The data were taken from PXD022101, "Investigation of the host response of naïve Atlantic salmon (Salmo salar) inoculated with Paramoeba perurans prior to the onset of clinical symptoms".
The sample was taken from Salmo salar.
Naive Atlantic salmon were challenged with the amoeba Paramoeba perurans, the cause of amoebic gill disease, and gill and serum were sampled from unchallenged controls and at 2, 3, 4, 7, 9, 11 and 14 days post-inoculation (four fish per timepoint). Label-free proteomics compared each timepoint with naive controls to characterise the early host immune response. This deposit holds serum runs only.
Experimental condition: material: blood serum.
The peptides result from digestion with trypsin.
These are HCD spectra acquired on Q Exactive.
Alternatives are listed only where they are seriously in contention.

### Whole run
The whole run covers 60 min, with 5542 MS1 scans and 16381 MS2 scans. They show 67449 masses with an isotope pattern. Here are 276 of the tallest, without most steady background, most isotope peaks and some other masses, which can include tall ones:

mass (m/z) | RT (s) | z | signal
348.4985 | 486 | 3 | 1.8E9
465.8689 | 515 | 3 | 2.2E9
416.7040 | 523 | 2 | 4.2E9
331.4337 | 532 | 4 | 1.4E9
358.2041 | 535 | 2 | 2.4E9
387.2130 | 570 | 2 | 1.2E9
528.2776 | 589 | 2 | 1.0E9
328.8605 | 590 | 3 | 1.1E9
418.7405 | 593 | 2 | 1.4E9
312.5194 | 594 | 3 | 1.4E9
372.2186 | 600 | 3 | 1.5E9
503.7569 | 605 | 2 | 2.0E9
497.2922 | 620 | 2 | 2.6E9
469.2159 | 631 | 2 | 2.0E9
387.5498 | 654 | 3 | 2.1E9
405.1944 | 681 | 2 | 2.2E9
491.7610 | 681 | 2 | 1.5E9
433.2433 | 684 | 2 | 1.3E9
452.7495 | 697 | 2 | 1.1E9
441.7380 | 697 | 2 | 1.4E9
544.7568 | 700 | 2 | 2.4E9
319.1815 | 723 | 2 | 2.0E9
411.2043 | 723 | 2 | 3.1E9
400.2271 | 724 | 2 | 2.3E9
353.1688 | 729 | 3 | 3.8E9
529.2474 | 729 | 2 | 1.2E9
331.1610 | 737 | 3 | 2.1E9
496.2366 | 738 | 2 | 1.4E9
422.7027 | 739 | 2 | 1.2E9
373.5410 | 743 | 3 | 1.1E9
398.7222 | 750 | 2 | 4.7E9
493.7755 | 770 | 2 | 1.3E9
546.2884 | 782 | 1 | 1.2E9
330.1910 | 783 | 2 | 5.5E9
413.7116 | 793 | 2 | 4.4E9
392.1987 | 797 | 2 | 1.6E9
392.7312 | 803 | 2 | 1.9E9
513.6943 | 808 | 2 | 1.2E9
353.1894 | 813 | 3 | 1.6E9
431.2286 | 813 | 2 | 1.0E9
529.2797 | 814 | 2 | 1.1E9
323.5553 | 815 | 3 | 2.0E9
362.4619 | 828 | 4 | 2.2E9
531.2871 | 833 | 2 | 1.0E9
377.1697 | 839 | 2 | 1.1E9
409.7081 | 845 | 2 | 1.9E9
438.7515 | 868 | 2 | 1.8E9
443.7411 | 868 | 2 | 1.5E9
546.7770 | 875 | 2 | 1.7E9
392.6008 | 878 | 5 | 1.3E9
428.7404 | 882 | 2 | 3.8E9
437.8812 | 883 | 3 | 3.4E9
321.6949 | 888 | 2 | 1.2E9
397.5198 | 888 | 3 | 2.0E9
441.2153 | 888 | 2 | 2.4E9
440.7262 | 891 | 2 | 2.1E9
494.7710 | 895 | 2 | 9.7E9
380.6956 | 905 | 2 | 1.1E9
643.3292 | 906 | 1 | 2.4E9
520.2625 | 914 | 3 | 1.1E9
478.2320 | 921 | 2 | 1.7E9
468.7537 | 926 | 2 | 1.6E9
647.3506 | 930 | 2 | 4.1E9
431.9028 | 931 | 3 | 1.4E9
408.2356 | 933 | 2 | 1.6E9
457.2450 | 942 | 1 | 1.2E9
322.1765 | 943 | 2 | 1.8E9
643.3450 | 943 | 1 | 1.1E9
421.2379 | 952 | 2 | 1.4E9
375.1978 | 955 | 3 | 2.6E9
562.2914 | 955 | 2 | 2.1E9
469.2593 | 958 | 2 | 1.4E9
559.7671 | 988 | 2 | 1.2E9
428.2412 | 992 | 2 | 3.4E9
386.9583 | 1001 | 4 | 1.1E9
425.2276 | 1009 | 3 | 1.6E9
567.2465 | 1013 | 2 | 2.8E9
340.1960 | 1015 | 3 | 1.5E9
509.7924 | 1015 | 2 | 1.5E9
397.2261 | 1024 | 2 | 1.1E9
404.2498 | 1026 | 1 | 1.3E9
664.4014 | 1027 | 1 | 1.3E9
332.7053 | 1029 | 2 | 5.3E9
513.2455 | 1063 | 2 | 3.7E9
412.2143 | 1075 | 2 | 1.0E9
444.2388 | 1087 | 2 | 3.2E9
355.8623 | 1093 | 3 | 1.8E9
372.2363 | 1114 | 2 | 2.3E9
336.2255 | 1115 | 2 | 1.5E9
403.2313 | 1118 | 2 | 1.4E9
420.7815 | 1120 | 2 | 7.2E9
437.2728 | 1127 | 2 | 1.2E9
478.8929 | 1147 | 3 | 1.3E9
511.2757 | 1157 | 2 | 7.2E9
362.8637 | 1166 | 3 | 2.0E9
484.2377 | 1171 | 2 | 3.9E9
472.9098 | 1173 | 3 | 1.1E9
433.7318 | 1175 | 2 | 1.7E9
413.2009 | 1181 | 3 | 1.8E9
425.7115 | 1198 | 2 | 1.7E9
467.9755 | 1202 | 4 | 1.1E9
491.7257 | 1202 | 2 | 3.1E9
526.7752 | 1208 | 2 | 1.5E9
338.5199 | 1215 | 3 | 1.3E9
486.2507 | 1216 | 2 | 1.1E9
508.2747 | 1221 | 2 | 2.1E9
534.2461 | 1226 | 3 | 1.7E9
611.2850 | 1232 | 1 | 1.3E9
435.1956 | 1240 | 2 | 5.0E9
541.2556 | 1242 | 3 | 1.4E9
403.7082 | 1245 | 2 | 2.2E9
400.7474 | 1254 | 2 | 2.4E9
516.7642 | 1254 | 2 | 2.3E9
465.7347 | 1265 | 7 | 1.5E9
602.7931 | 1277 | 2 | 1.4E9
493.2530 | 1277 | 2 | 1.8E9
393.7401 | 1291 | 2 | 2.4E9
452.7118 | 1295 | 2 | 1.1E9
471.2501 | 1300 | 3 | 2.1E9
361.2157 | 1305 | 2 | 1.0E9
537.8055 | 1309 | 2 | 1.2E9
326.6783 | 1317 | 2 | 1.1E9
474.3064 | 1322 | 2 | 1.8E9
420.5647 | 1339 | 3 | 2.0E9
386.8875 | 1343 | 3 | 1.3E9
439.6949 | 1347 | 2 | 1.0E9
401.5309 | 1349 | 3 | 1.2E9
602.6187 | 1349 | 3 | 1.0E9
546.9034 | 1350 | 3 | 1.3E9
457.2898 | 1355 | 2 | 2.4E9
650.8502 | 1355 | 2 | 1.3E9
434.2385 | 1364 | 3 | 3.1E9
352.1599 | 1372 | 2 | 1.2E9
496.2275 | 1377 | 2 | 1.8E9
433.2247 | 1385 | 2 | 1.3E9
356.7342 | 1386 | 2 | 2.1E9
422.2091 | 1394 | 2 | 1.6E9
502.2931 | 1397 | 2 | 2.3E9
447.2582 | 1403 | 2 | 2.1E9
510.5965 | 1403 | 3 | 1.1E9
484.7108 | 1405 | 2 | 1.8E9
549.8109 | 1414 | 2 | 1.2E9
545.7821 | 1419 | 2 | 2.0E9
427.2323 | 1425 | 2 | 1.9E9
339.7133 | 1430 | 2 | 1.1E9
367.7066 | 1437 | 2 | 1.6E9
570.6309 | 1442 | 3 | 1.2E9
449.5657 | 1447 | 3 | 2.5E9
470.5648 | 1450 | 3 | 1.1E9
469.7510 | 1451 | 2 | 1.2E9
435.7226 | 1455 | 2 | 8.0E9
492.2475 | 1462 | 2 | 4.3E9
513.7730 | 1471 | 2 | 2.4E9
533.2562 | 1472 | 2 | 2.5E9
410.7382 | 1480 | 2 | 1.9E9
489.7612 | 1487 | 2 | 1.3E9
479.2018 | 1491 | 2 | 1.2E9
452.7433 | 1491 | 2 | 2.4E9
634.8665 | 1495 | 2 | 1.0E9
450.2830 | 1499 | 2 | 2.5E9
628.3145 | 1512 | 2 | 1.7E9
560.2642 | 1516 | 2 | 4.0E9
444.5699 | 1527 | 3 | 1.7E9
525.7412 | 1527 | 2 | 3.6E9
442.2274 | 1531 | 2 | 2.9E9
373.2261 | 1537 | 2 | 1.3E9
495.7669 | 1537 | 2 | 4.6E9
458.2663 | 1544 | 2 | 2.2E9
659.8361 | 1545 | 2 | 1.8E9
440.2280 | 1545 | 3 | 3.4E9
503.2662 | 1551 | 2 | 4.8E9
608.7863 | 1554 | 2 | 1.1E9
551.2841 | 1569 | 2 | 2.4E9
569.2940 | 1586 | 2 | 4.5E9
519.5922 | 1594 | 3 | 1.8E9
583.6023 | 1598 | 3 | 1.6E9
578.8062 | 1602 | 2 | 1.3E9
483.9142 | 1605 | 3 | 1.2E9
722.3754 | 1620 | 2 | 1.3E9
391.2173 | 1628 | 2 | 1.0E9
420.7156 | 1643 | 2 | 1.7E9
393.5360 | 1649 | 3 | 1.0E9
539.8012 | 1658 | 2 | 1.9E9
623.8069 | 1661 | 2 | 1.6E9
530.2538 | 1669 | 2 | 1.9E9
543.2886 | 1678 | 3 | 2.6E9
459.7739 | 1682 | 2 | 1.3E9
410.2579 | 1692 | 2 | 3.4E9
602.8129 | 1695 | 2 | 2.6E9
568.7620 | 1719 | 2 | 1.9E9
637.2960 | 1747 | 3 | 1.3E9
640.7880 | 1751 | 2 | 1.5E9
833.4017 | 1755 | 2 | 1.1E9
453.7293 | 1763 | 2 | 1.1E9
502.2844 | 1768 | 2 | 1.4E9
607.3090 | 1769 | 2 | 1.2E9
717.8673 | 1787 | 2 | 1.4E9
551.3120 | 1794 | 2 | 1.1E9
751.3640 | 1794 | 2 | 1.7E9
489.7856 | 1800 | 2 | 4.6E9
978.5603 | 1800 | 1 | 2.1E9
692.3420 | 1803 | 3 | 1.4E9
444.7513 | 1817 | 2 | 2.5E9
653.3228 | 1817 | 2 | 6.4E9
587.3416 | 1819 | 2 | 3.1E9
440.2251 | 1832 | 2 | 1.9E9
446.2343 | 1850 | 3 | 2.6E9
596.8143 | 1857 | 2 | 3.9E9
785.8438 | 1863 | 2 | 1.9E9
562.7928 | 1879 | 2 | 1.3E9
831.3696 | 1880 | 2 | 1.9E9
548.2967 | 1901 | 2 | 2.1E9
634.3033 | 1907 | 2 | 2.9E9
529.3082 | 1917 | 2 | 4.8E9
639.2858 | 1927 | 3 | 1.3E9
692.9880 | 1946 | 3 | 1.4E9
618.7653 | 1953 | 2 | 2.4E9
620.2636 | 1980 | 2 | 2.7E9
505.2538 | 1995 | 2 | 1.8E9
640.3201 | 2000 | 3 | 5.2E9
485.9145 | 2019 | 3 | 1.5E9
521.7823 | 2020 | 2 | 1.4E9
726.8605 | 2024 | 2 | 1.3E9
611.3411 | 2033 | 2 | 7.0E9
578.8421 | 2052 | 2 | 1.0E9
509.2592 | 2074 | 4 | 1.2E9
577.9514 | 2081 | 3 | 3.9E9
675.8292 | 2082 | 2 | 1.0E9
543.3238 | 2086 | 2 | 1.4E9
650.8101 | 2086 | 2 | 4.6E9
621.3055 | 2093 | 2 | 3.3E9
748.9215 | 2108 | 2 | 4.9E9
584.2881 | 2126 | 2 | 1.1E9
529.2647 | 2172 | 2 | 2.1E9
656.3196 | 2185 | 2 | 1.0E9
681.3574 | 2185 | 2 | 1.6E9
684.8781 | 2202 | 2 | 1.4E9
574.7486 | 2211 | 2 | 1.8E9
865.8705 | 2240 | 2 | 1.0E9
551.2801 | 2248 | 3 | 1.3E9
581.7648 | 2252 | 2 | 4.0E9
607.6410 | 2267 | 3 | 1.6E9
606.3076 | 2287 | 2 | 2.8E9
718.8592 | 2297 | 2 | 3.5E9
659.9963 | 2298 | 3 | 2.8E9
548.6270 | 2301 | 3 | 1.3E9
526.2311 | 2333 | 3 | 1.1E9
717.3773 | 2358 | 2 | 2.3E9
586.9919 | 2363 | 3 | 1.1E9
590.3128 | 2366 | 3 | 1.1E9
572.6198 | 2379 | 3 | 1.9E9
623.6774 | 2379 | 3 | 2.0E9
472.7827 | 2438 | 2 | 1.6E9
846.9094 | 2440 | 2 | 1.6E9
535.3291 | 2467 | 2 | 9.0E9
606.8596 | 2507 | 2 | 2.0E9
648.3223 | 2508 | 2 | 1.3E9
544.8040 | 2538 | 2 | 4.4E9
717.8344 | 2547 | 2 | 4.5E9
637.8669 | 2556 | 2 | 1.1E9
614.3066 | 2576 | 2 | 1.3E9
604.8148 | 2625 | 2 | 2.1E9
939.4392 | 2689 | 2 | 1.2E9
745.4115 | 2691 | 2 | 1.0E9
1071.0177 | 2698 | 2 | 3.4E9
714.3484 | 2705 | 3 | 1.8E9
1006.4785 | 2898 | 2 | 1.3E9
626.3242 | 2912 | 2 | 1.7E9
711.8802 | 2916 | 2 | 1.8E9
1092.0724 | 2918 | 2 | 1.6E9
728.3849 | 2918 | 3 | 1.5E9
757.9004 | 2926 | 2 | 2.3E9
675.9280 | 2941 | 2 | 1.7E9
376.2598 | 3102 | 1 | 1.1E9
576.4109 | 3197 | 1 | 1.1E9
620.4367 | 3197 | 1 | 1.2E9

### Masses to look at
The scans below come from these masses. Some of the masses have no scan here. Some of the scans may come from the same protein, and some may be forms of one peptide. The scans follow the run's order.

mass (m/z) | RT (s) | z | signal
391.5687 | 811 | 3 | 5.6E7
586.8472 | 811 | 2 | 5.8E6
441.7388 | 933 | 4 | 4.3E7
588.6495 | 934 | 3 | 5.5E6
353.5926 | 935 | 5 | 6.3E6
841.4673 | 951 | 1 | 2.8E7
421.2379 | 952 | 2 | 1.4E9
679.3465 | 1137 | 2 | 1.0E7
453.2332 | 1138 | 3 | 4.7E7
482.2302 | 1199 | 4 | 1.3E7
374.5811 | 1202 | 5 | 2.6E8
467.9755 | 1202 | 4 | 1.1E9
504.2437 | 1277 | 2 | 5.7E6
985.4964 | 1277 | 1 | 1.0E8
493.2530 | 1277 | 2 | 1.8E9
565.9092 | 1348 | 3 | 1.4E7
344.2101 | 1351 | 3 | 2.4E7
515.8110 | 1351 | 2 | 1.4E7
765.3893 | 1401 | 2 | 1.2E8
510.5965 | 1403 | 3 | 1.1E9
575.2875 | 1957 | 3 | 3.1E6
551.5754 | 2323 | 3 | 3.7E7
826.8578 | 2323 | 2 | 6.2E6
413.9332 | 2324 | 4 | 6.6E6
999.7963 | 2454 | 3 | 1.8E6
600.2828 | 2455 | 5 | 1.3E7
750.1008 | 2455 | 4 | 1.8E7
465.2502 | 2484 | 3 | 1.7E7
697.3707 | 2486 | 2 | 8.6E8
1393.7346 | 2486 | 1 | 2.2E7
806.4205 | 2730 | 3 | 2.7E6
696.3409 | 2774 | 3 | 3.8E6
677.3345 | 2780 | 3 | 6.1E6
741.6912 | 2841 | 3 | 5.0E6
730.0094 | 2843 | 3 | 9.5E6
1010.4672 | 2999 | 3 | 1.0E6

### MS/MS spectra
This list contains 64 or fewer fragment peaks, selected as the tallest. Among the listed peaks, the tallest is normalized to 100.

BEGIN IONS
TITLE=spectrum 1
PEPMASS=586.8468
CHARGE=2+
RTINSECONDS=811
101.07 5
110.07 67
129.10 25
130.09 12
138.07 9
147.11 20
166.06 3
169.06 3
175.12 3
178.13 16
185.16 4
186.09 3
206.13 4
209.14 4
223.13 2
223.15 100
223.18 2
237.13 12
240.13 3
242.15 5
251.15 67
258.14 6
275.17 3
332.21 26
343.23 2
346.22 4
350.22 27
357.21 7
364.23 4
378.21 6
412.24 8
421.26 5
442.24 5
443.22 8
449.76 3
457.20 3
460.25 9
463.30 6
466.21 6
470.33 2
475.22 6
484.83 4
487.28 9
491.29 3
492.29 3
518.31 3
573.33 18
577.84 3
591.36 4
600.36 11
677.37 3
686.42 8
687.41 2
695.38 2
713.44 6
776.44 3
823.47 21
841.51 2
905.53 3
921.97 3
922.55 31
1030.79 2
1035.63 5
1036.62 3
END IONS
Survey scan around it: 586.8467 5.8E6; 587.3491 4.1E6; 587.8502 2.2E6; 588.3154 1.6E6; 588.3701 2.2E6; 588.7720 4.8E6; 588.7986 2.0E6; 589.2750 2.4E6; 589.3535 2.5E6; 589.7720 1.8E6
Peak annotations:
147.11  y1 +K
275.17  y2 +Q
460.25  y4 +QG
573.33  y5 +I
686.42  y6 +I
823.47  y7 +H
412.24  y7++
922.55  y8 +V
1035.63  y9 +I
518.31  y9++
251.15  b2 +HI
350.22  b3 +V
487.28  b4 +H
600.36  b5 +I
713.44  b6 +I
841.51  b7 +Q
421.26  b7++
449.76  b8++ +G
129.10  y1-H2O
130.09  y1-NH3
258.14  y2-NH3
442.24  y4-H2O
443.22  y4-NH3
905.53  y8-NH3
332.21  b3-H2O
223.15  a2
577.84  prec-H2O++
186.09  internal-QG
209.14  internal-VH-CO
237.13  internal-VH
242.15  internal-IQ
364.23  internal-HII
463.30  internal-IVHI
492.29  internal-HIIQ
101.07  Imm-Q
110.07  Imm-H
First choice: HIVHIIQGQK, 99%

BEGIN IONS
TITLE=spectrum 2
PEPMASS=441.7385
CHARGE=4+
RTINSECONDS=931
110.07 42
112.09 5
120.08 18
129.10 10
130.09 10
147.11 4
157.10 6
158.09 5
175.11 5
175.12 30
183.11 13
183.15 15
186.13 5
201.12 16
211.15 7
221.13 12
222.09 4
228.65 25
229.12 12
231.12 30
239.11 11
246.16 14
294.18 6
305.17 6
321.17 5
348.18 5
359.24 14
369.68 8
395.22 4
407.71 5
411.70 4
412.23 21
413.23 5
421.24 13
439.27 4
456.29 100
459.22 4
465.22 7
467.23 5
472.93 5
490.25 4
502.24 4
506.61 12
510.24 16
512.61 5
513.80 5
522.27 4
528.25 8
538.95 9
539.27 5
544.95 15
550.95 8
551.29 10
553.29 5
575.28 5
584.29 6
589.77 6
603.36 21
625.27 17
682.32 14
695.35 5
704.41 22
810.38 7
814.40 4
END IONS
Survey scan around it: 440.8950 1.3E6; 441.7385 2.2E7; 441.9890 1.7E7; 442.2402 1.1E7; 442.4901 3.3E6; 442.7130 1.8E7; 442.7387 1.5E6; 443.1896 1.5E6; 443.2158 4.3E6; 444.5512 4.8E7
Peak annotations:
175.12  y1 +R
246.16  y2 +A
359.24  y3 +I
456.29  y4 +P
228.65  y4++
603.36  y5 +F
704.41  y6 +T
421.24  y7++ +H
513.80  y9++ +GK
512.61  y13+++
550.95  y14+++ +D
229.12  b2 +LD
369.68  b6++
158.09  y1-NH3
439.27  y4-NH3
412.23  y7-H2O++
201.12  a2
183.15  internal-PI-CO
186.13  internal-GK
211.15  internal-PI
239.11  internal-TH
395.22  internal-THR
510.24  internal-DTHR
110.07  Imm-H
112.09  Imm-R-NH3
120.08  Imm-F
551.29  y14+++ 13C
First choice: LDTHRDGKHTFPIAR, 99%

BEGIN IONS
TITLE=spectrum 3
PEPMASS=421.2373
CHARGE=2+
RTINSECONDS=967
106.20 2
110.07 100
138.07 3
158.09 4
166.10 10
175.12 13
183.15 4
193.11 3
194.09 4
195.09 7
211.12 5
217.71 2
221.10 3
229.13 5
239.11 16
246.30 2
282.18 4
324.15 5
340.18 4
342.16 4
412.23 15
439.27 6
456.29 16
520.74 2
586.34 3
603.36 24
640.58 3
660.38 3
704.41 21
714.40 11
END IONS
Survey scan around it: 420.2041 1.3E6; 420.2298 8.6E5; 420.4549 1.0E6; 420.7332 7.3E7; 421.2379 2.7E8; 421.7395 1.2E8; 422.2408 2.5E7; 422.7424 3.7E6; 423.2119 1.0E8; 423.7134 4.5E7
Against scan 2, the neutral mass is about 922.46 Da lighter. Shared peaks include scan 2's y1, y4, y5 and y6.
Peak annotations:
175.12  y1 +R
456.29  y4 +PIA
603.36  y5 +F
704.41  y6 +T
239.11  b2 +HT
158.09  y1-NH3
229.13  y2-NH3
439.27  y4-NH3
586.34  y5-NH3
221.10  b2-H2O
211.12  a2
412.23  prec-H2O++
282.18  internal-PIA
110.07  Imm-H
First choice: HTFPIAR, 98%

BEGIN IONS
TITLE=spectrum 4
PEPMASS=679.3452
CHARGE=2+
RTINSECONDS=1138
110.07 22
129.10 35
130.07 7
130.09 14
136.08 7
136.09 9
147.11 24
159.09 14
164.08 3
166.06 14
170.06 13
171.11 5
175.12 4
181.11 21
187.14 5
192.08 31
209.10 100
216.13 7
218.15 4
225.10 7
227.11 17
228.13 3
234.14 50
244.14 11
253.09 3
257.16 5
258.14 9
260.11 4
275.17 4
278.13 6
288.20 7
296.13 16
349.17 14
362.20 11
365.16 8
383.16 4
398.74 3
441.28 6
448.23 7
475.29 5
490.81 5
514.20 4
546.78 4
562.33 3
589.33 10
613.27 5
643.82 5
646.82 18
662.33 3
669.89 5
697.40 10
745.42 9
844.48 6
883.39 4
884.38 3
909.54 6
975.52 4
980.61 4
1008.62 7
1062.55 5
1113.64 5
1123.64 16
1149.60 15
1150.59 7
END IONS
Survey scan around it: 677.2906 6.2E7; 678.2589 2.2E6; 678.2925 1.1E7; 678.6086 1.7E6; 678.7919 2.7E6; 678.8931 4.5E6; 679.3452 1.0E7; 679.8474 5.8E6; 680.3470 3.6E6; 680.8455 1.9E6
Peak annotations:
147.11  y1 +K
275.17  y2 +Q
362.20  y3 +S
475.29  y4 +L
589.33  y5 +N
745.42  y7 +GV
844.48  y8 +V
975.52  y9 +M
1062.55  y10 +S
1149.60  y11 +S
643.82  y12++ +H
209.10  b2 +AH
296.13  b3 +S
383.16  b4 +S
514.20  b5 +M
613.27  b6 +V
129.10  y1-H2O
130.09  y1-NH3
257.16  y2-H2O
258.14  y2-NH3
278.13  b3-H2O
365.16  b4-H2O
181.11  a2
225.10  internal-HS
228.13  internal-NL
110.07  Imm-H
First choice: AHSSMVGVNLSQK, 99%
Looks chimeric with: SRPLKDVLVDSK, 2+, precursor 678.89. Ions: y2 234.14, b2 244.14, y3 349.17, b6 697.40, b9 1008.62, y10 1113.64, b10 1123.64

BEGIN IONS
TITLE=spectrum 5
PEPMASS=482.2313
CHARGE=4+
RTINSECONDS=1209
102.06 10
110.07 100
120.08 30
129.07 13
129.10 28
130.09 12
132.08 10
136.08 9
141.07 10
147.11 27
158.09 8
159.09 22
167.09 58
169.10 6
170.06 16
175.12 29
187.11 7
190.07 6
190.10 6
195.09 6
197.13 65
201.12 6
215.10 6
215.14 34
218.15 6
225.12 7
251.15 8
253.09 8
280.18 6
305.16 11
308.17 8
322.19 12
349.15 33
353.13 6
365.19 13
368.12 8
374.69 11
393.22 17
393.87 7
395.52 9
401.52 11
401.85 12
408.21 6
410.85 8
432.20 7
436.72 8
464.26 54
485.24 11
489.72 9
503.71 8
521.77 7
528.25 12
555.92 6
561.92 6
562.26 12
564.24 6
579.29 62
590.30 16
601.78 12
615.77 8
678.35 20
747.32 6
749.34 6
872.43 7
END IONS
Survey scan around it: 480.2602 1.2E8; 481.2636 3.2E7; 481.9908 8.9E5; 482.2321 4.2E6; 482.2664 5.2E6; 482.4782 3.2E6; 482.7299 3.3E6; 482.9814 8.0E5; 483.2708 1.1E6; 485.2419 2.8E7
Peak annotations:
175.12  y1 +R
322.19  y2 +F
393.22  y3 +A
464.26  y4 +A
579.29  y5 +D
678.35  y6 +V
408.21  y7++ +H
872.43  y8 +G
436.72  y8++
590.30  y10++ +H[Carbamidomethyl]L
393.87  y10+++
485.24  y12+++ +HH
561.92  y14+++ +DD
158.09  y1-NH3
305.16  y2-NH3
562.26  y5-NH3
225.12  b2-H2O
615.77  b10-H2O++
102.06  a1
215.14  a2
167.09  internal-GH-CO
187.11  internal-VD-CO
195.09  internal-GH
215.10  internal-VD
253.09  internal-DH
280.18  internal-H[Carbamidomethyl]L-CO
308.17  internal-H[Carbamidomethyl]L
368.12  internal-DDH
110.07  Imm-H
120.08  Imm-F
First choice: ELDDHHH[Carbamidomethyl]LGHVDAAFR, 40% or ELDDHHHLGH[Carbamidomethyl]VDAAFR, 15% or ELDDH[Carbamidomethyl]HHLGHVDAAFR, 5% or ELDDHH[Carbamidomethyl]HLGHVDAAFR, 5%
The site of the modification is ambiguous.

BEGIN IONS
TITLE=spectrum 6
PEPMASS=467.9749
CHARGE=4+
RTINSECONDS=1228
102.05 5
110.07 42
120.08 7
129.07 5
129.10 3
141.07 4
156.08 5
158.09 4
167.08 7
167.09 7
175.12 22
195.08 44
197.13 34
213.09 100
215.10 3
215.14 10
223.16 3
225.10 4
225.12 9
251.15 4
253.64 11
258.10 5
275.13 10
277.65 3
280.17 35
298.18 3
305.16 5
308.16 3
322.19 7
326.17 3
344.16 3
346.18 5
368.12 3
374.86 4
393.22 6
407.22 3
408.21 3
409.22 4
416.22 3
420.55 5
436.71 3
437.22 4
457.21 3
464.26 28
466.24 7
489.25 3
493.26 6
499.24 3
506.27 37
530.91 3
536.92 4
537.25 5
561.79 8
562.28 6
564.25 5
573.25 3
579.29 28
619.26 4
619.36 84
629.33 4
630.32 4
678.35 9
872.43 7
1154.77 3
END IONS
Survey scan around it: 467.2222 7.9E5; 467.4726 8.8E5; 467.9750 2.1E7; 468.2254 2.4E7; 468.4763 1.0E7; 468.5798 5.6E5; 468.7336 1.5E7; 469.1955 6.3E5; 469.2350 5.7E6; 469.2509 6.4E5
Peak annotations:
175.12  y1 +R
322.19  y2 +F
393.22  y3 +A
464.26  y4 +A
579.29  y5 +D
678.35  y6 +V
408.21  y7++ +H
872.43  y8 +G
436.71  y8++
493.26  y9++ +L
561.79  y10++ +H
374.86  y10+++
630.32  y11++ +H
420.55  y11+++
466.24  y12+++ +H
158.09  y1-NH3
305.16  y2-NH3
225.12  b2-H2O
102.05  a1
215.14  a2
368.12  internal-DDH
110.07  Imm-H
120.08  Imm-F
First choice: ELDDHHHLGHVDAAFR, 99%

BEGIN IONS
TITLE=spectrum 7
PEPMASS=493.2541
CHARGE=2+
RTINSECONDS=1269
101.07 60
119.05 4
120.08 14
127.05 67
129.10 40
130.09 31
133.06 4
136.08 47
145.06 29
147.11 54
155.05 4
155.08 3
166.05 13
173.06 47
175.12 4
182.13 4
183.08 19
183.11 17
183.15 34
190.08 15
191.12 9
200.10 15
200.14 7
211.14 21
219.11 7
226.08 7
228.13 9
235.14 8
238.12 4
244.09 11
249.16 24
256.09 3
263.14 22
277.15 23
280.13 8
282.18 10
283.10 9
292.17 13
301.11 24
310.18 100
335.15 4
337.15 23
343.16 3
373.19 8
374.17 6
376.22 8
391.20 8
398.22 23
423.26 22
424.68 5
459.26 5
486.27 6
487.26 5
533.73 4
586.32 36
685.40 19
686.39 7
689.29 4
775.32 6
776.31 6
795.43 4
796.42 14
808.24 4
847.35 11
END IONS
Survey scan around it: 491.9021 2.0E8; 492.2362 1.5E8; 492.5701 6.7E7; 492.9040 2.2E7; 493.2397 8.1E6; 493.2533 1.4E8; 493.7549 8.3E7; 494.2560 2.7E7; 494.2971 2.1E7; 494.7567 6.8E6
Peak annotations:
147.11  y1 +K
310.18  y2 +Y
423.26  y3 +I
586.32  y4 +Y
685.40  y5 +V
173.06  b2 +GD
301.11  b3 +Q
129.10  y1-H2O
130.09  y1-NH3
292.17  y2-H2O
796.42  y6-NH3
155.05  b2-H2O
283.10  b3-H2O
145.06  a2
200.14  internal-QV-CO
228.13  internal-QV
235.14  internal-VY-CO
244.09  internal-DQ
249.16  internal-YI-CO
263.14  internal-VY
277.15  internal-YI
343.16  internal-DQV
376.22  internal-VYI
391.20  internal-QVY
101.07  Imm-Q
136.08  Imm-Y
First choice: GDQVYIYK, 99%

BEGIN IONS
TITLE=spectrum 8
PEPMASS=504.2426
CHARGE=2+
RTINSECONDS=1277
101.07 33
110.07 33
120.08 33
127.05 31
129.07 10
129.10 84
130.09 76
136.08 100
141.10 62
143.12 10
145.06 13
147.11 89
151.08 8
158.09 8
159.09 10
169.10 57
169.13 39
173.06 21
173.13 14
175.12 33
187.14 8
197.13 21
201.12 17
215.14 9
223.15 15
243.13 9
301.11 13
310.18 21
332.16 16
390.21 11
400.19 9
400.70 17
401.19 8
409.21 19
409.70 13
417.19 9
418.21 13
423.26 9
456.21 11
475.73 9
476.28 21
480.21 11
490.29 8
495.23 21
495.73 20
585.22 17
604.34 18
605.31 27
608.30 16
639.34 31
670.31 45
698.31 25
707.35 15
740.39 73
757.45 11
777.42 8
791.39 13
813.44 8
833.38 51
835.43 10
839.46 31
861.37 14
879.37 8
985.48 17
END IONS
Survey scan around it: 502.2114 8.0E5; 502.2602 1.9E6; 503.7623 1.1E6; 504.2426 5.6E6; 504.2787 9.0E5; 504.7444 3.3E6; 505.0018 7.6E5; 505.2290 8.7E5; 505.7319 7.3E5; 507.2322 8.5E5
Peak annotations: none made
First choice: no confident match

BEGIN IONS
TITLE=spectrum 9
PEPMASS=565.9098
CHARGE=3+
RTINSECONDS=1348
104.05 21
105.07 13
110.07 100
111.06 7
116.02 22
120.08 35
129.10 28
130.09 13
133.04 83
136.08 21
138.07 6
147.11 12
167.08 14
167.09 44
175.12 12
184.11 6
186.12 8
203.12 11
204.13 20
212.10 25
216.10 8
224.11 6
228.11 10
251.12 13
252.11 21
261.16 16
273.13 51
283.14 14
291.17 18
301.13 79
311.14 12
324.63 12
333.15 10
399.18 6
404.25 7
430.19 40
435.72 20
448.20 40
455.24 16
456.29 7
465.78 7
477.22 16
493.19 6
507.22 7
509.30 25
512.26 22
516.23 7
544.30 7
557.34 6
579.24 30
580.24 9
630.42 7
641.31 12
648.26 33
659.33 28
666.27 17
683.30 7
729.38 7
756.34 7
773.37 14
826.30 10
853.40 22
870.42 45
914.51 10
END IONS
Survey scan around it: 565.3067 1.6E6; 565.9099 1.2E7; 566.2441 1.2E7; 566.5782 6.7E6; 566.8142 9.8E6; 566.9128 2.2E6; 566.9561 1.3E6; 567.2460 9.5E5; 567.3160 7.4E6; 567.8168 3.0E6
Peak annotations:
147.11  y1 +K
204.13  y2 +G
261.16  y3 +G
455.24  y4 +H[Carbamidomethyl]
512.26  y5 +G
659.33  y6 +F
773.37  y7 +N
870.42  y8 +P
435.72  y8++
301.13  b2 +HY
448.20  b3 +F
579.24  b4 +M
666.27  b5 +S
826.30  b6 +C[Carbamidomethyl]
129.10  y1-H2O
130.09  y1-NH3
186.12  y2-H2O
756.34  y7-NH3
853.40  y8-NH3
430.19  b3-H2O
648.26  b5-H2O
324.63  b5-H2O++
273.13  a2
184.11  internal-PN-CO
212.10  internal-PN
224.11  internal-GH[Carbamidomethyl]-CO
252.11  internal-GH[Carbamidomethyl]
283.14  internal-YF-CO
311.14  internal-YF
399.18  internal-FGH[Carbamidomethyl]
104.05  Imm-M
110.07  Imm-H
120.08  Imm-F
133.04  Imm-C(cam)
136.08  Imm-Y
First choice: HYFMSC[Carbamidomethyl]PNFGH[Carbamidomethyl]GGK, 90%

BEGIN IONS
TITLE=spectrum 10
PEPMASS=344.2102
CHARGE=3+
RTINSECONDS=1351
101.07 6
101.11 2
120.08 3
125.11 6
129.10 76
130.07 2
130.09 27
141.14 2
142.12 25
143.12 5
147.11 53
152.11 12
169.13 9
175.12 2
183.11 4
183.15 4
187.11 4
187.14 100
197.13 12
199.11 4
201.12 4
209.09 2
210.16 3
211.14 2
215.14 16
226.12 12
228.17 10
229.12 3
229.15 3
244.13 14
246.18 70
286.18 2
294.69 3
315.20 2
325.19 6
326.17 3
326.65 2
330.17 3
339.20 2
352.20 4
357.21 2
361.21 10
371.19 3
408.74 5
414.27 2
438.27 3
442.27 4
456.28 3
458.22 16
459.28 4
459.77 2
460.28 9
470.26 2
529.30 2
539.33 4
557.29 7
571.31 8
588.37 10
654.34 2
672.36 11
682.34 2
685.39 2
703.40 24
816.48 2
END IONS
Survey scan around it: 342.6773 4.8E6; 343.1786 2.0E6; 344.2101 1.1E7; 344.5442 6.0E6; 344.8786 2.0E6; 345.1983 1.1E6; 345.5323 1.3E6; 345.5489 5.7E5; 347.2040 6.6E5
Peak annotations:
147.11  y1 +K
246.18  y2 +V
361.21  y3 +D
460.28  y4 +V
588.37  y5 +K
294.69  y5++
703.40  y6 +D
352.20  y6++
816.48  y7 +L
408.74  y7++
215.14  b2 +LT
286.18  b5++ +LDK
129.10  y1-H2O
130.09  y1-NH3
228.17  y2-H2O
229.15  y2-NH3
442.27  y4-H2O
685.39  y6-H2O
197.13  b2-H2O
187.14  a2
201.12  internal-LD-CO
229.12  internal-LD
244.13  internal-DK
330.17  internal-TLD
357.21  internal-LDK
456.28  internal-LDKV
458.22  internal-DKVD
101.11  Imm-K
First choice: LTLDKVDVK, 99%

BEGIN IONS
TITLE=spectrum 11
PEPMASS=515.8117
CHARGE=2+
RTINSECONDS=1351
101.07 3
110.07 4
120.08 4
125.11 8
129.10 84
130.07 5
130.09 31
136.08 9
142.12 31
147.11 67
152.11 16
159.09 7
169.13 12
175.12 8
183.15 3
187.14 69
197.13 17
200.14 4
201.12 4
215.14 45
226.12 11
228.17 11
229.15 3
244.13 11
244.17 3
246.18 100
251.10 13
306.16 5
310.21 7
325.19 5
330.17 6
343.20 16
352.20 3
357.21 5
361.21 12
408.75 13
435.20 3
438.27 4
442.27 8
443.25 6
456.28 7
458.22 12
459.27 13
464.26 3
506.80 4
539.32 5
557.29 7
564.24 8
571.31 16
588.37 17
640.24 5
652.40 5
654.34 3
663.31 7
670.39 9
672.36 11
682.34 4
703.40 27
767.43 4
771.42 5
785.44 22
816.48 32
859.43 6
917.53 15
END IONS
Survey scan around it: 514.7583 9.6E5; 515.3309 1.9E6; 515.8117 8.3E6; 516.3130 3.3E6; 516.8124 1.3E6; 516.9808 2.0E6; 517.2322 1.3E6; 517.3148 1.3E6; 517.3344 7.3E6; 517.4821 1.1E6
The same neutral mass as scan 10, in a different charge state and at about the same time. The peaks in common include scan 10's y1, y2, y3, y5, y6, y6++, y7 and y7++.
Peak annotations:
147.11  y1 +K
246.18  y2 +V
361.21  y3 +D
588.37  y5 +KV
703.40  y6 +D
352.20  y6++
816.48  y7 +L
408.75  y7++
917.53  y8 +T
459.27  y8++
215.14  b2 +LT
443.25  b4 +LD
785.44  b7 +KVD
129.10  y1-H2O
130.09  y1-NH3
228.17  y2-H2O
229.15  y2-NH3
343.20  y3-H2O
442.27  y4-H2O
197.13  b2-H2O
310.21  b3-H2O
652.40  b6-H2O
767.43  b7-H2O
187.14  a2
506.80  prec-H2O++
244.13  internal-DK
330.17  internal-TLD
357.21  internal-LDK
456.28  internal-LDKV
First choice: LTLDKVDVK, 99%

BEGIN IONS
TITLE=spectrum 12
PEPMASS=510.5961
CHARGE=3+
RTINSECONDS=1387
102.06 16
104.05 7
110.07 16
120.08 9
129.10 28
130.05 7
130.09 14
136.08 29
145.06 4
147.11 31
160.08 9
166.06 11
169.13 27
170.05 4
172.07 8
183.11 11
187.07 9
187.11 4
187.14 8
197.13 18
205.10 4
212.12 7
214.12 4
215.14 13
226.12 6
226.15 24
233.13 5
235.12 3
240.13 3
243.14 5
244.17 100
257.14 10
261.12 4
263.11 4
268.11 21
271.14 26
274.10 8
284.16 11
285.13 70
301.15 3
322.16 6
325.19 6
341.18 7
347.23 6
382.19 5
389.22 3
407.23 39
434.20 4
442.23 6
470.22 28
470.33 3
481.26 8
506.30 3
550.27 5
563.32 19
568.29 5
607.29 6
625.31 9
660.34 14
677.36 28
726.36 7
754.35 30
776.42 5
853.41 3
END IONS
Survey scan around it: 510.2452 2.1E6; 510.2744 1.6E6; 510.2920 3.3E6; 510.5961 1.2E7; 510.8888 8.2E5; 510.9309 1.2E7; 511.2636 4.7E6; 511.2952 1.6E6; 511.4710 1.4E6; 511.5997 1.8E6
Peak annotations:
147.11  y1 +K
244.17  y2 +P
407.23  y3 +Y
506.30  y4 +V
563.32  y5 +G
677.36  y6 +N
776.42  y7 +V
285.13  b2 +FH
382.19  b3 +P
481.26  b4 +V
568.29  b5 +S
625.31  b6 +G
754.35  b7 +E
853.41  b8 +V
129.10  y1-H2O
130.09  y1-NH3
226.15  y2-H2O
389.22  y3-H2O
660.34  y6-NH3
550.27  b5-H2O
607.29  b6-H2O
257.14  a2
726.36  a7
145.06  internal-SG
169.13  internal-PV-CO
172.07  internal-NG
187.07  internal-GE
187.11  internal-VS
197.13  internal-PV
214.12  internal-VN
233.13  internal-YP-CO
235.12  internal-HP
261.12  internal-YP
271.14  internal-VNG
274.10  internal-SGE
284.16  internal-PVS
341.18  internal-PVSG
434.20  internal-NGVY
470.22  internal-PVSGE
102.06  Imm-E
110.07  Imm-H
120.08  Imm-F
136.08  Imm-Y
First choice: FHPVSGEVNGVYPK, 99%

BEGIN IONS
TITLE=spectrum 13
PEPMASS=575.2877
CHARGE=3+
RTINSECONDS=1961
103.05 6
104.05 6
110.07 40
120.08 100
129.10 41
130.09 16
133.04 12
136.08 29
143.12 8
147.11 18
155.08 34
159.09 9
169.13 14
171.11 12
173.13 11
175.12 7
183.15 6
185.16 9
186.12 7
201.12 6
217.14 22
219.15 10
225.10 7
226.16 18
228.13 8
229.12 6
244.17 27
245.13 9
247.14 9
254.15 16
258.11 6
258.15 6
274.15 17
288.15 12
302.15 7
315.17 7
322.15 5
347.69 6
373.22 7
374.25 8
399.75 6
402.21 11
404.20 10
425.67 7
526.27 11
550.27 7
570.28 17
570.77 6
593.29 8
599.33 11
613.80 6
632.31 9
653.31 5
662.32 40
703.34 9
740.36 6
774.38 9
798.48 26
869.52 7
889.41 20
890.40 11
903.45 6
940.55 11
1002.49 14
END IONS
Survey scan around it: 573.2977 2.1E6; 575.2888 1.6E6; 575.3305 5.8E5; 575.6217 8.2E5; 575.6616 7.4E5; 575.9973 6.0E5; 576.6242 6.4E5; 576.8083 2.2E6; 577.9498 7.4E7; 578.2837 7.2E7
Peak annotations:
147.11  y1 +K
244.17  y2 +P
404.20  y3 +C[Carbamidomethyl]
632.31  y5 +VE
703.34  y6 +A
774.38  y7 +A
889.41  y8 +D
1002.49  y9 +L
570.28  y10++ +H
613.80  y11++ +S
662.32  y12++ +P
740.36  y14++ +GV
526.27  y15+++ +P
245.13  b2 +FP
302.15  b3 +G
129.10  y1-H2O
130.09  y1-NH3
226.16  y2-H2O
653.31  y12-H2O++
217.14  a2
274.15  a3
143.12  internal-AV-CO
155.08  internal-PG
171.11  internal-AV
201.12  internal-LD-CO
225.10  internal-SH
229.12  internal-LD
254.15  internal-PGV
258.11  internal-DAA
322.15  internal-PSH
110.07  Imm-H
120.08  Imm-F
133.04  Imm-C(cam)
First choice: FPGVPSHLDAAVEC[Carbamidomethyl]PK, 99%

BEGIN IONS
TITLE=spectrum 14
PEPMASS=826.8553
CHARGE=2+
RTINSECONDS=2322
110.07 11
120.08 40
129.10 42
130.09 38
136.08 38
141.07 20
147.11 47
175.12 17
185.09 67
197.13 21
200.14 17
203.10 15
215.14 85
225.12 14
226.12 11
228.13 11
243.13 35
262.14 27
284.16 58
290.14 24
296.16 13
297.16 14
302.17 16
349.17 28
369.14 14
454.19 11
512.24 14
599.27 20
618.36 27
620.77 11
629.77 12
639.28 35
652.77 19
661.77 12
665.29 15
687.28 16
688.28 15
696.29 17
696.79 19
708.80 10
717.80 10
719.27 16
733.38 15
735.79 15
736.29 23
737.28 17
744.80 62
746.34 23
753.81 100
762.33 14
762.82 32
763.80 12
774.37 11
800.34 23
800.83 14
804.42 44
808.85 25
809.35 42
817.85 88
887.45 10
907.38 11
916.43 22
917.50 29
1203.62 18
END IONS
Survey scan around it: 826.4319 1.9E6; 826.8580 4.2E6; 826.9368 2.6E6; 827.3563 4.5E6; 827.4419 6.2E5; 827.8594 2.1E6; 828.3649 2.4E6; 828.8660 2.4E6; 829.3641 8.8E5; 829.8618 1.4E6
Peak annotations:
147.11  y1 +K
262.14  y2 +D
349.17  y3 +S
512.24  y4 +Y
599.27  y5 +S
746.34  y6 +F
916.43  y8 +AV
762.33  y14++
243.13  b2 +EL
737.28  b7
907.38  b9 +AV
129.10  y1-H2O
130.09  y1-NH3
661.77  y12-NH3++
696.79  y13-H2O++
225.12  b2-H2O
296.16  b3-H2O
719.27  b7-H2O
215.14  a2
817.85  prec-H2O++
120.08  Imm-F
136.08  Imm-Y
First choice: ELANGVDAVFSYSDK plus a calcium ion in place of two protons (+37.947 Da), site not determined, 90%

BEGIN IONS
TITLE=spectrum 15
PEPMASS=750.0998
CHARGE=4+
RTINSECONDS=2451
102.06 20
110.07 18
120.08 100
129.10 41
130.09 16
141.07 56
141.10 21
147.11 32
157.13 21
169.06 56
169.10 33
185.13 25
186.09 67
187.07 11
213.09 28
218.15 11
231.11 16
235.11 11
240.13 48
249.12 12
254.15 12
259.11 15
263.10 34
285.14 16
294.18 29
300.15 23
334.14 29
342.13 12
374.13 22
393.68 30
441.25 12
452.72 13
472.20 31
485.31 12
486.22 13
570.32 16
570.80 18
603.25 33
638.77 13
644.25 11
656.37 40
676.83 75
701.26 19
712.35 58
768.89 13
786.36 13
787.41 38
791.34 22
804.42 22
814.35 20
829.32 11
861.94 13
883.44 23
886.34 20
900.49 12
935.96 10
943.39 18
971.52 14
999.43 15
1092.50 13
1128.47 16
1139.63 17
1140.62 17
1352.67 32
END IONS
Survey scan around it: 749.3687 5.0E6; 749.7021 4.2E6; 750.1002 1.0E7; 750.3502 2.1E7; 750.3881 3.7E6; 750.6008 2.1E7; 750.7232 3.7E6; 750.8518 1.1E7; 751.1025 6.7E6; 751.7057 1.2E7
Peak annotations:
147.11  y1 +K
294.18  y2 +F
441.25  y3 +F
883.44  y7
570.80  y9++ +EK
1352.67  y11 +PD
676.83  y11++
712.35  y12++ +A
768.89  y13++ +I
804.42  y14++ +A
861.94  y15++ +D
186.09  b2 +AN
829.32  b7
886.34  b8 +G
999.43  b9 +I
1128.47  b10 +E
129.10  y1-H2O
130.09  y1-NH3
169.06  b2-NH3
814.35  b15-H2O++
141.10  internal-AP-CO
157.13  internal-AI-CO
169.10  internal-AP
185.13  internal-AI
187.07  internal-DA
213.09  internal-PD
231.11  internal-TF-H2O
235.11  internal-FD-CO
249.12  internal-TF
263.10  internal-FD
300.15  internal-GIE
334.14  internal-FDA
342.13  internal-PDE
644.25  internal-PDRC[Carbamidomethyl]D
102.06  Imm-E
110.07  Imm-H
120.08  Imm-F
First choice: ANPDRC[Carbamidomethyl]DGIEFDAIAPDEKGHTFFFK, 99%

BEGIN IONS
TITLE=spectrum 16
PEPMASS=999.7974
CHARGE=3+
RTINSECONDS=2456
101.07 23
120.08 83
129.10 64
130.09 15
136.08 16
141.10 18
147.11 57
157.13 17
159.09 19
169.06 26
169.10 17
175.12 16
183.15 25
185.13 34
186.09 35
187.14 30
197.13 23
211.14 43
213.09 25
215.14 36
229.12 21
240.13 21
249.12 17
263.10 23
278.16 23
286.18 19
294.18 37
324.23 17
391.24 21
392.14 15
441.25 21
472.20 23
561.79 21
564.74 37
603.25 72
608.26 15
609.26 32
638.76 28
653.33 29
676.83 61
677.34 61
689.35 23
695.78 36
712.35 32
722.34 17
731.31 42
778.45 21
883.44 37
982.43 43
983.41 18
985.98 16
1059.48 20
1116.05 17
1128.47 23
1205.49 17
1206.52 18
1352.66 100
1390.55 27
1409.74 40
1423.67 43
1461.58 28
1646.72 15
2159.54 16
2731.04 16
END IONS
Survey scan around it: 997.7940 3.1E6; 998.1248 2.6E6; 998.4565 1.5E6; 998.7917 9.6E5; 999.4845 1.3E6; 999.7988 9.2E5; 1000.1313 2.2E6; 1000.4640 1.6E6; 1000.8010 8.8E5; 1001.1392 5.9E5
The same neutral mass as scan 15, at another charge and at about the same time. Shared peaks include that scan's b10, y1, y2, y3, y7, y11, y11++ and y12++.
Peak annotations:
147.11  y1 +K
294.18  y2 +F
441.25  y3 +F
689.35  y5 +TF
883.44  y7 +GH
1352.66  y11
676.83  y11++
712.35  y12++ +A
186.09  b2 +AN
1128.47  b10
564.74  b10++
1390.55  b12 +FD
695.78  b12++
731.31  b13++ +A
129.10  y1-H2O
130.09  y1-NH3
561.79  y9-H2O++
169.06  b2-NH3
392.14  internal-EFD
120.08  Imm-F
677.34  y11++ 13C
First choice: ANPDRC[Carbamidomethyl]DGIEFDAIAPDEKGHTFFFK, 90%

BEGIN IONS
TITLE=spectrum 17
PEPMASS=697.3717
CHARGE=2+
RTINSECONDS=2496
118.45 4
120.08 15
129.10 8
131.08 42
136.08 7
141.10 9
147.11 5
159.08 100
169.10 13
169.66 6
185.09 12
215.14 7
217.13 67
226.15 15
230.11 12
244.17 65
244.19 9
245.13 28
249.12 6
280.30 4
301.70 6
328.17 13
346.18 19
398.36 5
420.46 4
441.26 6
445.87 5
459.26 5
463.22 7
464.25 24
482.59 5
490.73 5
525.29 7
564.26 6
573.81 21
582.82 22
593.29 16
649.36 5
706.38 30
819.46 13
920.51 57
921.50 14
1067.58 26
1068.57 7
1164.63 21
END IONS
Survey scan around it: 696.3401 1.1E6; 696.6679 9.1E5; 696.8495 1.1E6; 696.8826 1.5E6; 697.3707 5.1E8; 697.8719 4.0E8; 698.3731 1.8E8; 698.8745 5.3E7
Peak annotations:
147.11  y1 +K
244.17  y2 +P
464.25  y4 +GY
593.29  y5 +E
706.38  y6 +I
819.46  y7 +L
920.51  y8 +T
1067.58  y9 +F
1164.63  y10 +P
582.82  y10++
159.08  b2 +SA
230.11  b3 +A
129.10  y1-H2O
226.15  y2-H2O
525.29  y9-H2O++
573.81  y10-H2O++
131.08  a2
141.10  internal-AP-CO
169.10  internal-AP
215.14  internal-TL
217.13  internal-PF-CO
245.13  internal-PF
249.12  internal-FT
328.17  internal-PFT-H2O
346.18  internal-PFT
459.26  internal-PFTL
463.22  internal-IEGY
120.08  Imm-F
136.08  Imm-Y
First choice: SAAPFTLIEGYPK, 99%

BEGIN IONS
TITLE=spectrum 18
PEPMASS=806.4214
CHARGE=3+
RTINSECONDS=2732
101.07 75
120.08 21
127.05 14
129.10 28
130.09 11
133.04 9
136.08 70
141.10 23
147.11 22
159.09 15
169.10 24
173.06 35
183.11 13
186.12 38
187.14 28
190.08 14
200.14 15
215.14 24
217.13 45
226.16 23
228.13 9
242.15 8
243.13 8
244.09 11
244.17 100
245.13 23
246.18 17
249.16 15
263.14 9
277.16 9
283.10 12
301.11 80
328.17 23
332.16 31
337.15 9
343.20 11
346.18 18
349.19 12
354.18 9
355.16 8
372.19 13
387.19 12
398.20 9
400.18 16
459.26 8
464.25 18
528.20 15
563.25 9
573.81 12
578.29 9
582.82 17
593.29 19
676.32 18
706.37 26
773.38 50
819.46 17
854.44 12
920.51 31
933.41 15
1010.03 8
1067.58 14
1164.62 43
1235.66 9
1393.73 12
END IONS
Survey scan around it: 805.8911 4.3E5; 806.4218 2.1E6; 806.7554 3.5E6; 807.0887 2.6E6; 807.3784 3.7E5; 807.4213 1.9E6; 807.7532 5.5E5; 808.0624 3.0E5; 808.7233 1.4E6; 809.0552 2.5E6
Against scan 17, the neutral mass is about 1023.51 Da heavier. Shared peaks include scan 17's y4, y5, y6, y7, y8, y9, y10 and y10++.
Peak annotations:
147.11  y1 +K
244.17  y2 +P
464.25  y4 +GY
593.29  y5 +E
706.37  y6 +I
819.46  y7 +L
920.51  y8 +T
1067.58  y9 +F
1164.62  y10 +P
582.82  y10++
1235.66  y11 +A
1393.73  y13 +SA
173.06  b2 +GD
301.11  b3 +Q
400.18  b4 +V
563.25  b5 +Y
676.32  b6 +I
129.10  y1-H2O
130.09  y1-NH3
226.16  y2-H2O
573.81  y10-H2O++
283.10  b3-H2O
372.19  a4
141.10  internal-AP-CO
169.10  internal-AP
187.14  internal-TL-CO
200.14  internal-QV-CO
215.14  internal-TL
217.13  internal-PF-CO
228.13  internal-QV
243.13  internal-IE
244.09  internal-DQ
245.13  internal-PF
249.16  internal-YI-CO
263.14  internal-VY
277.16  internal-YI
328.17  internal-PFT-H2O
346.18  internal-PFT
349.19  internal-YK[Carbamidomethyl]
459.26  internal-PFTL
101.07  Imm-Q
120.08  Imm-F
136.08  Imm-Y
First choice: GDQVYIYK[Carbamidomethyl]SAAPFTLIEGYPK, 75%

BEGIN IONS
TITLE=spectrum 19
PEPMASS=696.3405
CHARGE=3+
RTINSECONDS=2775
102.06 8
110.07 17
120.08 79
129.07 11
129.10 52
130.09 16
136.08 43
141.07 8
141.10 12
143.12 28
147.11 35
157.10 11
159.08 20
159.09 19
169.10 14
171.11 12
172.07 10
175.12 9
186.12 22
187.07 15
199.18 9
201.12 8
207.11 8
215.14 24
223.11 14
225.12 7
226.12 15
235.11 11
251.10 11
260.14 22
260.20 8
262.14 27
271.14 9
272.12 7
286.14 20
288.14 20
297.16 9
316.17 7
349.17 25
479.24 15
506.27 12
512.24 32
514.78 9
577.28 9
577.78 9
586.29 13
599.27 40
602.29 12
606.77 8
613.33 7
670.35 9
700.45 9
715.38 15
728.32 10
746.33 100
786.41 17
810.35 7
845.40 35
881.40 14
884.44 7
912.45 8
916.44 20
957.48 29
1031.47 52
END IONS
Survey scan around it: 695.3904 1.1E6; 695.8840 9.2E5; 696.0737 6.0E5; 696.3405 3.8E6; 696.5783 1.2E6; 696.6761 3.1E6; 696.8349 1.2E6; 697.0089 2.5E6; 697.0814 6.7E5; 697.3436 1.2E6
Compared with scan 14, the neutral mass is about 434.30 Da heavier. Shared peaks include that scan's y1, y2, y3, y4, y5, y6 and y8.
Peak annotations:
147.11  y1 +K
262.14  y2 +D
349.17  y3 +S
512.24  y4 +Y
599.27  y5 +S
746.33  y6 +F
845.40  y7 +V
916.44  y8 +A
1031.47  y9 +D
288.14  b2 +TW
602.29  b4 +K[Carbamidomethyl]E
715.38  b5 +L
786.41  b6 +A
957.48  b8 +NG
479.24  b8++
586.29  b10++ +VD
129.10  y1-H2O
130.09  y1-NH3
728.32  y6-H2O
577.28  b10-H2O++
577.78  b10-NH3++
260.14  a2
143.12  internal-AV-CO
157.10  internal-GV
159.08  internal-DA-CO
171.11  internal-AV
172.07  internal-NG
187.07  internal-DA
207.11  internal-FS-CO
223.11  internal-SY-CO
235.11  internal-FS
251.10  internal-SY
271.14  internal-NGV
272.12  internal-GVD
286.14  internal-VDA
102.06  Imm-E
120.08  Imm-F
136.08  Imm-Y
159.09  Imm-W
First choice: TWK[Carbamidomethyl]ELANGVDAVFSYSDK, 60% or [Carbamidomethyl]-TWKELANGVDAVFSYSDK, 10%
The site of the modification is ambiguous.

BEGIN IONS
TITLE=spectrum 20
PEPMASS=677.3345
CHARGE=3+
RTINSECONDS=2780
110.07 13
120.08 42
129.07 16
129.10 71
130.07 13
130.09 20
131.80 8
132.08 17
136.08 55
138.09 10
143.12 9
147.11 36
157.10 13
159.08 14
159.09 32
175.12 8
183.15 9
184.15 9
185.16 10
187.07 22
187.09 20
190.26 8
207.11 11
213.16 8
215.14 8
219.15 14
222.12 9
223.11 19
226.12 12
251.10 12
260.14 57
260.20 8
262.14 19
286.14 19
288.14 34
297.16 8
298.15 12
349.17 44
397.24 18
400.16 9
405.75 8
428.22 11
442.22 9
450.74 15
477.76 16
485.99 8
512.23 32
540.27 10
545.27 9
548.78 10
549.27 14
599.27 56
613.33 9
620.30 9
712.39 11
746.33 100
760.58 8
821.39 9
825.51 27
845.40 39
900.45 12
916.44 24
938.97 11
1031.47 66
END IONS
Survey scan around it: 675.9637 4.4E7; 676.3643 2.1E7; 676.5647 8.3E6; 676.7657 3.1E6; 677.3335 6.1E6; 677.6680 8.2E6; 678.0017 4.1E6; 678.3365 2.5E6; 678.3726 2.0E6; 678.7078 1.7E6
Against scan 14, the neutral mass is about 377.29 Da heavier. Shared peaks include that scan's y1, y2, y3, y4, y5, y6 and y8.
Peak annotations:
147.11  y1 +K
262.14  y2 +D
349.17  y3 +S
512.23  y4 +Y
599.27  y5 +S
746.33  y6 +F
845.40  y7 +V
916.44  y8 +A
1031.47  y9 +D
288.14  b2 +TW
545.27  b4 +KE
900.45  b8
450.74  b8++
129.10  y1-H2O
130.09  y1-NH3
442.22  b8-NH3++
548.78  b10-H2O++
549.27  b10-NH3++
260.14  a2
157.10  internal-GV
159.08  internal-DA-CO
187.07  internal-DA
223.11  internal-SY-CO
251.10  internal-SY
286.14  internal-VDA
120.08  Imm-F
136.08  Imm-Y
159.09  Imm-W
First choice: TWKELANGVDAVFSYSDK, 99%

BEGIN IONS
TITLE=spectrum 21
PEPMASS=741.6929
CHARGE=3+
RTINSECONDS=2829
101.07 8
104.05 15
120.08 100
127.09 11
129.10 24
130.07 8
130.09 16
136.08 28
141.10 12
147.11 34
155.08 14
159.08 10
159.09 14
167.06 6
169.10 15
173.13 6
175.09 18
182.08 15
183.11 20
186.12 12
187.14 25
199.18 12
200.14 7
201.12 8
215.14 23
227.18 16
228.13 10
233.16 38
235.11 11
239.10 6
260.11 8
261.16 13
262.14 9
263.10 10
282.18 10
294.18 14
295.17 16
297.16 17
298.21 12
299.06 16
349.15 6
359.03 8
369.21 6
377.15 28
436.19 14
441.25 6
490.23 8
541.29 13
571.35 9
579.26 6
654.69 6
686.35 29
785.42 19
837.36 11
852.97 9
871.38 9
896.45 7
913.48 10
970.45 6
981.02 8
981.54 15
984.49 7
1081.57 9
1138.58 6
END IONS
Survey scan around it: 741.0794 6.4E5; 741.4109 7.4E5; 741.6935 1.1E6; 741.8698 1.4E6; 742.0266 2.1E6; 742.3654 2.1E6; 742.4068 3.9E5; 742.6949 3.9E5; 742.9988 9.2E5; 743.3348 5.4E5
Peak annotations:
147.11  y1 +K
294.18  y2 +F
441.25  y3 +F
686.35  y6 +SSA
785.42  y7 +V
913.48  y8 +Q
1081.57  y10 +PA
541.29  y10++
1138.58  y11 +G
837.36  b7
129.10  y1-H2O
130.09  y1-NH3
896.45  y8-NH3
297.16  internal-PAQ
101.07  Imm-Q
120.08  Imm-F
159.09  Imm-W
First choice: GDH[Carbamidomethyl]LWNGFTGPAQVSSAFFK, 25% or [Carbamidomethyl]-GDHLWNGFTGPAQVSSAFFK, 10%
The site of the modification is ambiguous.

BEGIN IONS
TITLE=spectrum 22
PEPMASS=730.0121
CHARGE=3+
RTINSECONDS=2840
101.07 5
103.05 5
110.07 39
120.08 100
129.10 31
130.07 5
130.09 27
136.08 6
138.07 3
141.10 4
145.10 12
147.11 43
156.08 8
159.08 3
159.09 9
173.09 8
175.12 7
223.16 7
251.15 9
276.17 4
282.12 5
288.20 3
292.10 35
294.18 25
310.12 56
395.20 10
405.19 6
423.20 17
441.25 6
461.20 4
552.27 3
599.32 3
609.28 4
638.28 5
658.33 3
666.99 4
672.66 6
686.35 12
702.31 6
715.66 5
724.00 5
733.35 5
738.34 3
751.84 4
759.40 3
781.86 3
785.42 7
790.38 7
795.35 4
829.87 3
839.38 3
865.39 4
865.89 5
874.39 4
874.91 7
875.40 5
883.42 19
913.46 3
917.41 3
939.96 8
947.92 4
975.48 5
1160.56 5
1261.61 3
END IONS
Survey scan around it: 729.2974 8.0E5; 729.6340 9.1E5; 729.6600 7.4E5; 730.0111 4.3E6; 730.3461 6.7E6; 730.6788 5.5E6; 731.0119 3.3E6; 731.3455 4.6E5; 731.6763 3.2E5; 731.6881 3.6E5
Peak annotations: none made
First choice: unknown

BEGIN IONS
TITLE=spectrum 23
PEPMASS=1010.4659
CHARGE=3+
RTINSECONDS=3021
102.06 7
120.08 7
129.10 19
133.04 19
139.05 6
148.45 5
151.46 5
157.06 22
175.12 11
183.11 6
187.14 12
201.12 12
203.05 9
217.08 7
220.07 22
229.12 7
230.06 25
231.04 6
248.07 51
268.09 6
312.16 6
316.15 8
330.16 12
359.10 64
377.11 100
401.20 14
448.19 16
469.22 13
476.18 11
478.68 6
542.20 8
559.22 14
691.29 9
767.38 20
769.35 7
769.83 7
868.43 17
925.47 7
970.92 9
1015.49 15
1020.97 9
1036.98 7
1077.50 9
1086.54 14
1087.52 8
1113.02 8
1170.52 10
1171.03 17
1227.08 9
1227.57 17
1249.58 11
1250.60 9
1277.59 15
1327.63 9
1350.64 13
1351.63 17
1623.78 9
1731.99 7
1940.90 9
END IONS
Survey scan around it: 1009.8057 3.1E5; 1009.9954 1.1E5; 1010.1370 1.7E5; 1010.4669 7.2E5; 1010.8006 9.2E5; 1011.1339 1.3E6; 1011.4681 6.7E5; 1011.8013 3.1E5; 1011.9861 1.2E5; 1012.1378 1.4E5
Peak annotations:
175.12  y1 +R
469.22  y3 +YM
767.38  y6 +GQI
868.43  y7 +T
1015.49  y8 +F
1086.54  y9 +A
1249.58  y10 +Y
1350.64  y11 +T
1020.97  y18++
1077.50  y19++ +I
1113.02  y20++ +A
1170.52  y21++ +D
1227.08  y22++ +L
1277.59  y23++ +T
248.07  b2 +C[Carbamidomethyl]S
377.11  b3 +E
476.18  b4 +V
230.06  b2-H2O
359.10  b3-H2O
559.22  b5-H2O
133.04  a1
220.07  a2
448.19  a4
183.11  internal-VT-H2O
201.12  internal-VT
217.08  internal-SE
229.12  internal-EV
316.15  internal-SEV
330.16  internal-EVT
401.20  internal-TLDA
102.06  Imm-E
120.08  Imm-F
1227.57  y22++ 13C
1351.63  y11 13C
First choice: C[Carbamidomethyl]SEVTLDAITSDDSGKTYAFTGQIYMR, 99%

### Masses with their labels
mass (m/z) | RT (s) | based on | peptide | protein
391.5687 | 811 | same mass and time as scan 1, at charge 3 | HIVHIIQGQK | hpxb
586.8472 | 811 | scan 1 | HIVHIIQGQK | hpxb
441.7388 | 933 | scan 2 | LDTHRDGKHTFPIAR | hpxb
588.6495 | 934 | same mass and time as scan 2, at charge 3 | LDTHRDGKHTFPIAR | hpxb
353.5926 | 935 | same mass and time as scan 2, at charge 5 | LDTHRDGKHTFPIAR | hpxb
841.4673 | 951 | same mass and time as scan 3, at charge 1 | HTFPIAR | hpxb
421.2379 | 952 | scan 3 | HTFPIAR | hpxb
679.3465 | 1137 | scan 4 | AHSSMVGVNLSQK | pgk1
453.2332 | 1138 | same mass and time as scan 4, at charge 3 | AHSSMVGVNLSQK | pgk1
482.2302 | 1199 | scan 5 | ELDDHHH[Carbamidomethyl]LGHVDAAFR (only a guess) | hpxb, if the peptide is right
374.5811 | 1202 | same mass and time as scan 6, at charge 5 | ELDDHHHLGHVDAAFR | hpxb
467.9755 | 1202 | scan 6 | ELDDHHHLGHVDAAFR | hpxb
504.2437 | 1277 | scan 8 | not assigned | -
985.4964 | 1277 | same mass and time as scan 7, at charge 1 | GDQVYIYK | hpxb
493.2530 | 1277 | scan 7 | GDQVYIYK | hpxb
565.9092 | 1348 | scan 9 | HYFMSC[Carbamidomethyl]PNFGH[Carbamidomethyl]GGK | hpxb
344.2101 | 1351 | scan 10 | LTLDKVDVK | pgk1
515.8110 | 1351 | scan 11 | LTLDKVDVK | pgk1
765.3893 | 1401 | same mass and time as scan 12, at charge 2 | FHPVSGEVNGVYPK | hpxb
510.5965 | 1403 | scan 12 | FHPVSGEVNGVYPK | hpxb
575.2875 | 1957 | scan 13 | FPGVPSHLDAAVEC[Carbamidomethyl]PK | hpxb
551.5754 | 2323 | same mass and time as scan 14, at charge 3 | ELANGVDAVFSYSDK and a calcium ion in place of two protons (+37.947 Da), position not fixed by the fragments | hpxb
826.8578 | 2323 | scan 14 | ELANGVDAVFSYSDK, carrying a calcium ion in place of two protons (+37.947 Da) at an undetermined site | hpxb
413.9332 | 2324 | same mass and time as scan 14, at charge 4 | ELANGVDAVFSYSDK and a calcium ion in place of two protons (+37.947 Da), position not fixed by the fragments | hpxb
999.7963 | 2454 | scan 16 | ANPDRC[Carbamidomethyl]DGIEFDAIAPDEKGHTFFFK | hpxb
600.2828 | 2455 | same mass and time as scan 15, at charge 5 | ANPDRC[Carbamidomethyl]DGIEFDAIAPDEKGHTFFFK | hpxb
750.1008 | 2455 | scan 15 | ANPDRC[Carbamidomethyl]DGIEFDAIAPDEKGHTFFFK | hpxb
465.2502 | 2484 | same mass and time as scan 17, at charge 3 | SAAPFTLIEGYPK | hpxb
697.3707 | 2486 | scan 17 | SAAPFTLIEGYPK | hpxb
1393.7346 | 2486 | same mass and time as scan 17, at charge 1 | SAAPFTLIEGYPK | hpxb
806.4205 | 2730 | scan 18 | GDQVYIYK[Carbamidomethyl]SAAPFTLIEGYPK (uncertain) | hpxb, if the peptide is right
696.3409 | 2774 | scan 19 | TWK[Carbamidomethyl]ELANGVDAVFSYSDK (uncertain) | hpxb, if the peptide is right
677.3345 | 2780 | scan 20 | TWKELANGVDAVFSYSDK | hpxb
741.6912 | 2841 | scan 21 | GDH[Carbamidomethyl]LWNGFTGPAQVSSAFFK (only a guess) | hpxb, if the peptide is right
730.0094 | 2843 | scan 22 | not assigned | -
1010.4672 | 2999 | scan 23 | C[Carbamidomethyl]SEVTLDAITSDDSGKTYAFTGQIYMR | hpxb

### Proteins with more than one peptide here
- Scans 1, 2, 3, 6, 7, 9, 12, 13, 14, 15, 16, 17, 20 and 23: 13 peptides of Hemopexin (hpxb, A0A1S3MVQ2). These scans cover residues 43-68, 89-104, 145-160, 218-231, 235-248, 252-311, 317-337 and 359-368 of its 440 residues. Scans 5, 18, 19 and 21 may belong here too.
- Scans 4, 10 and 11: 2 peptides of Phosphoglycerate kinase (pgk1, B5DFX8). These scans cover residues 7-15 and 172-184 of its 417 residues.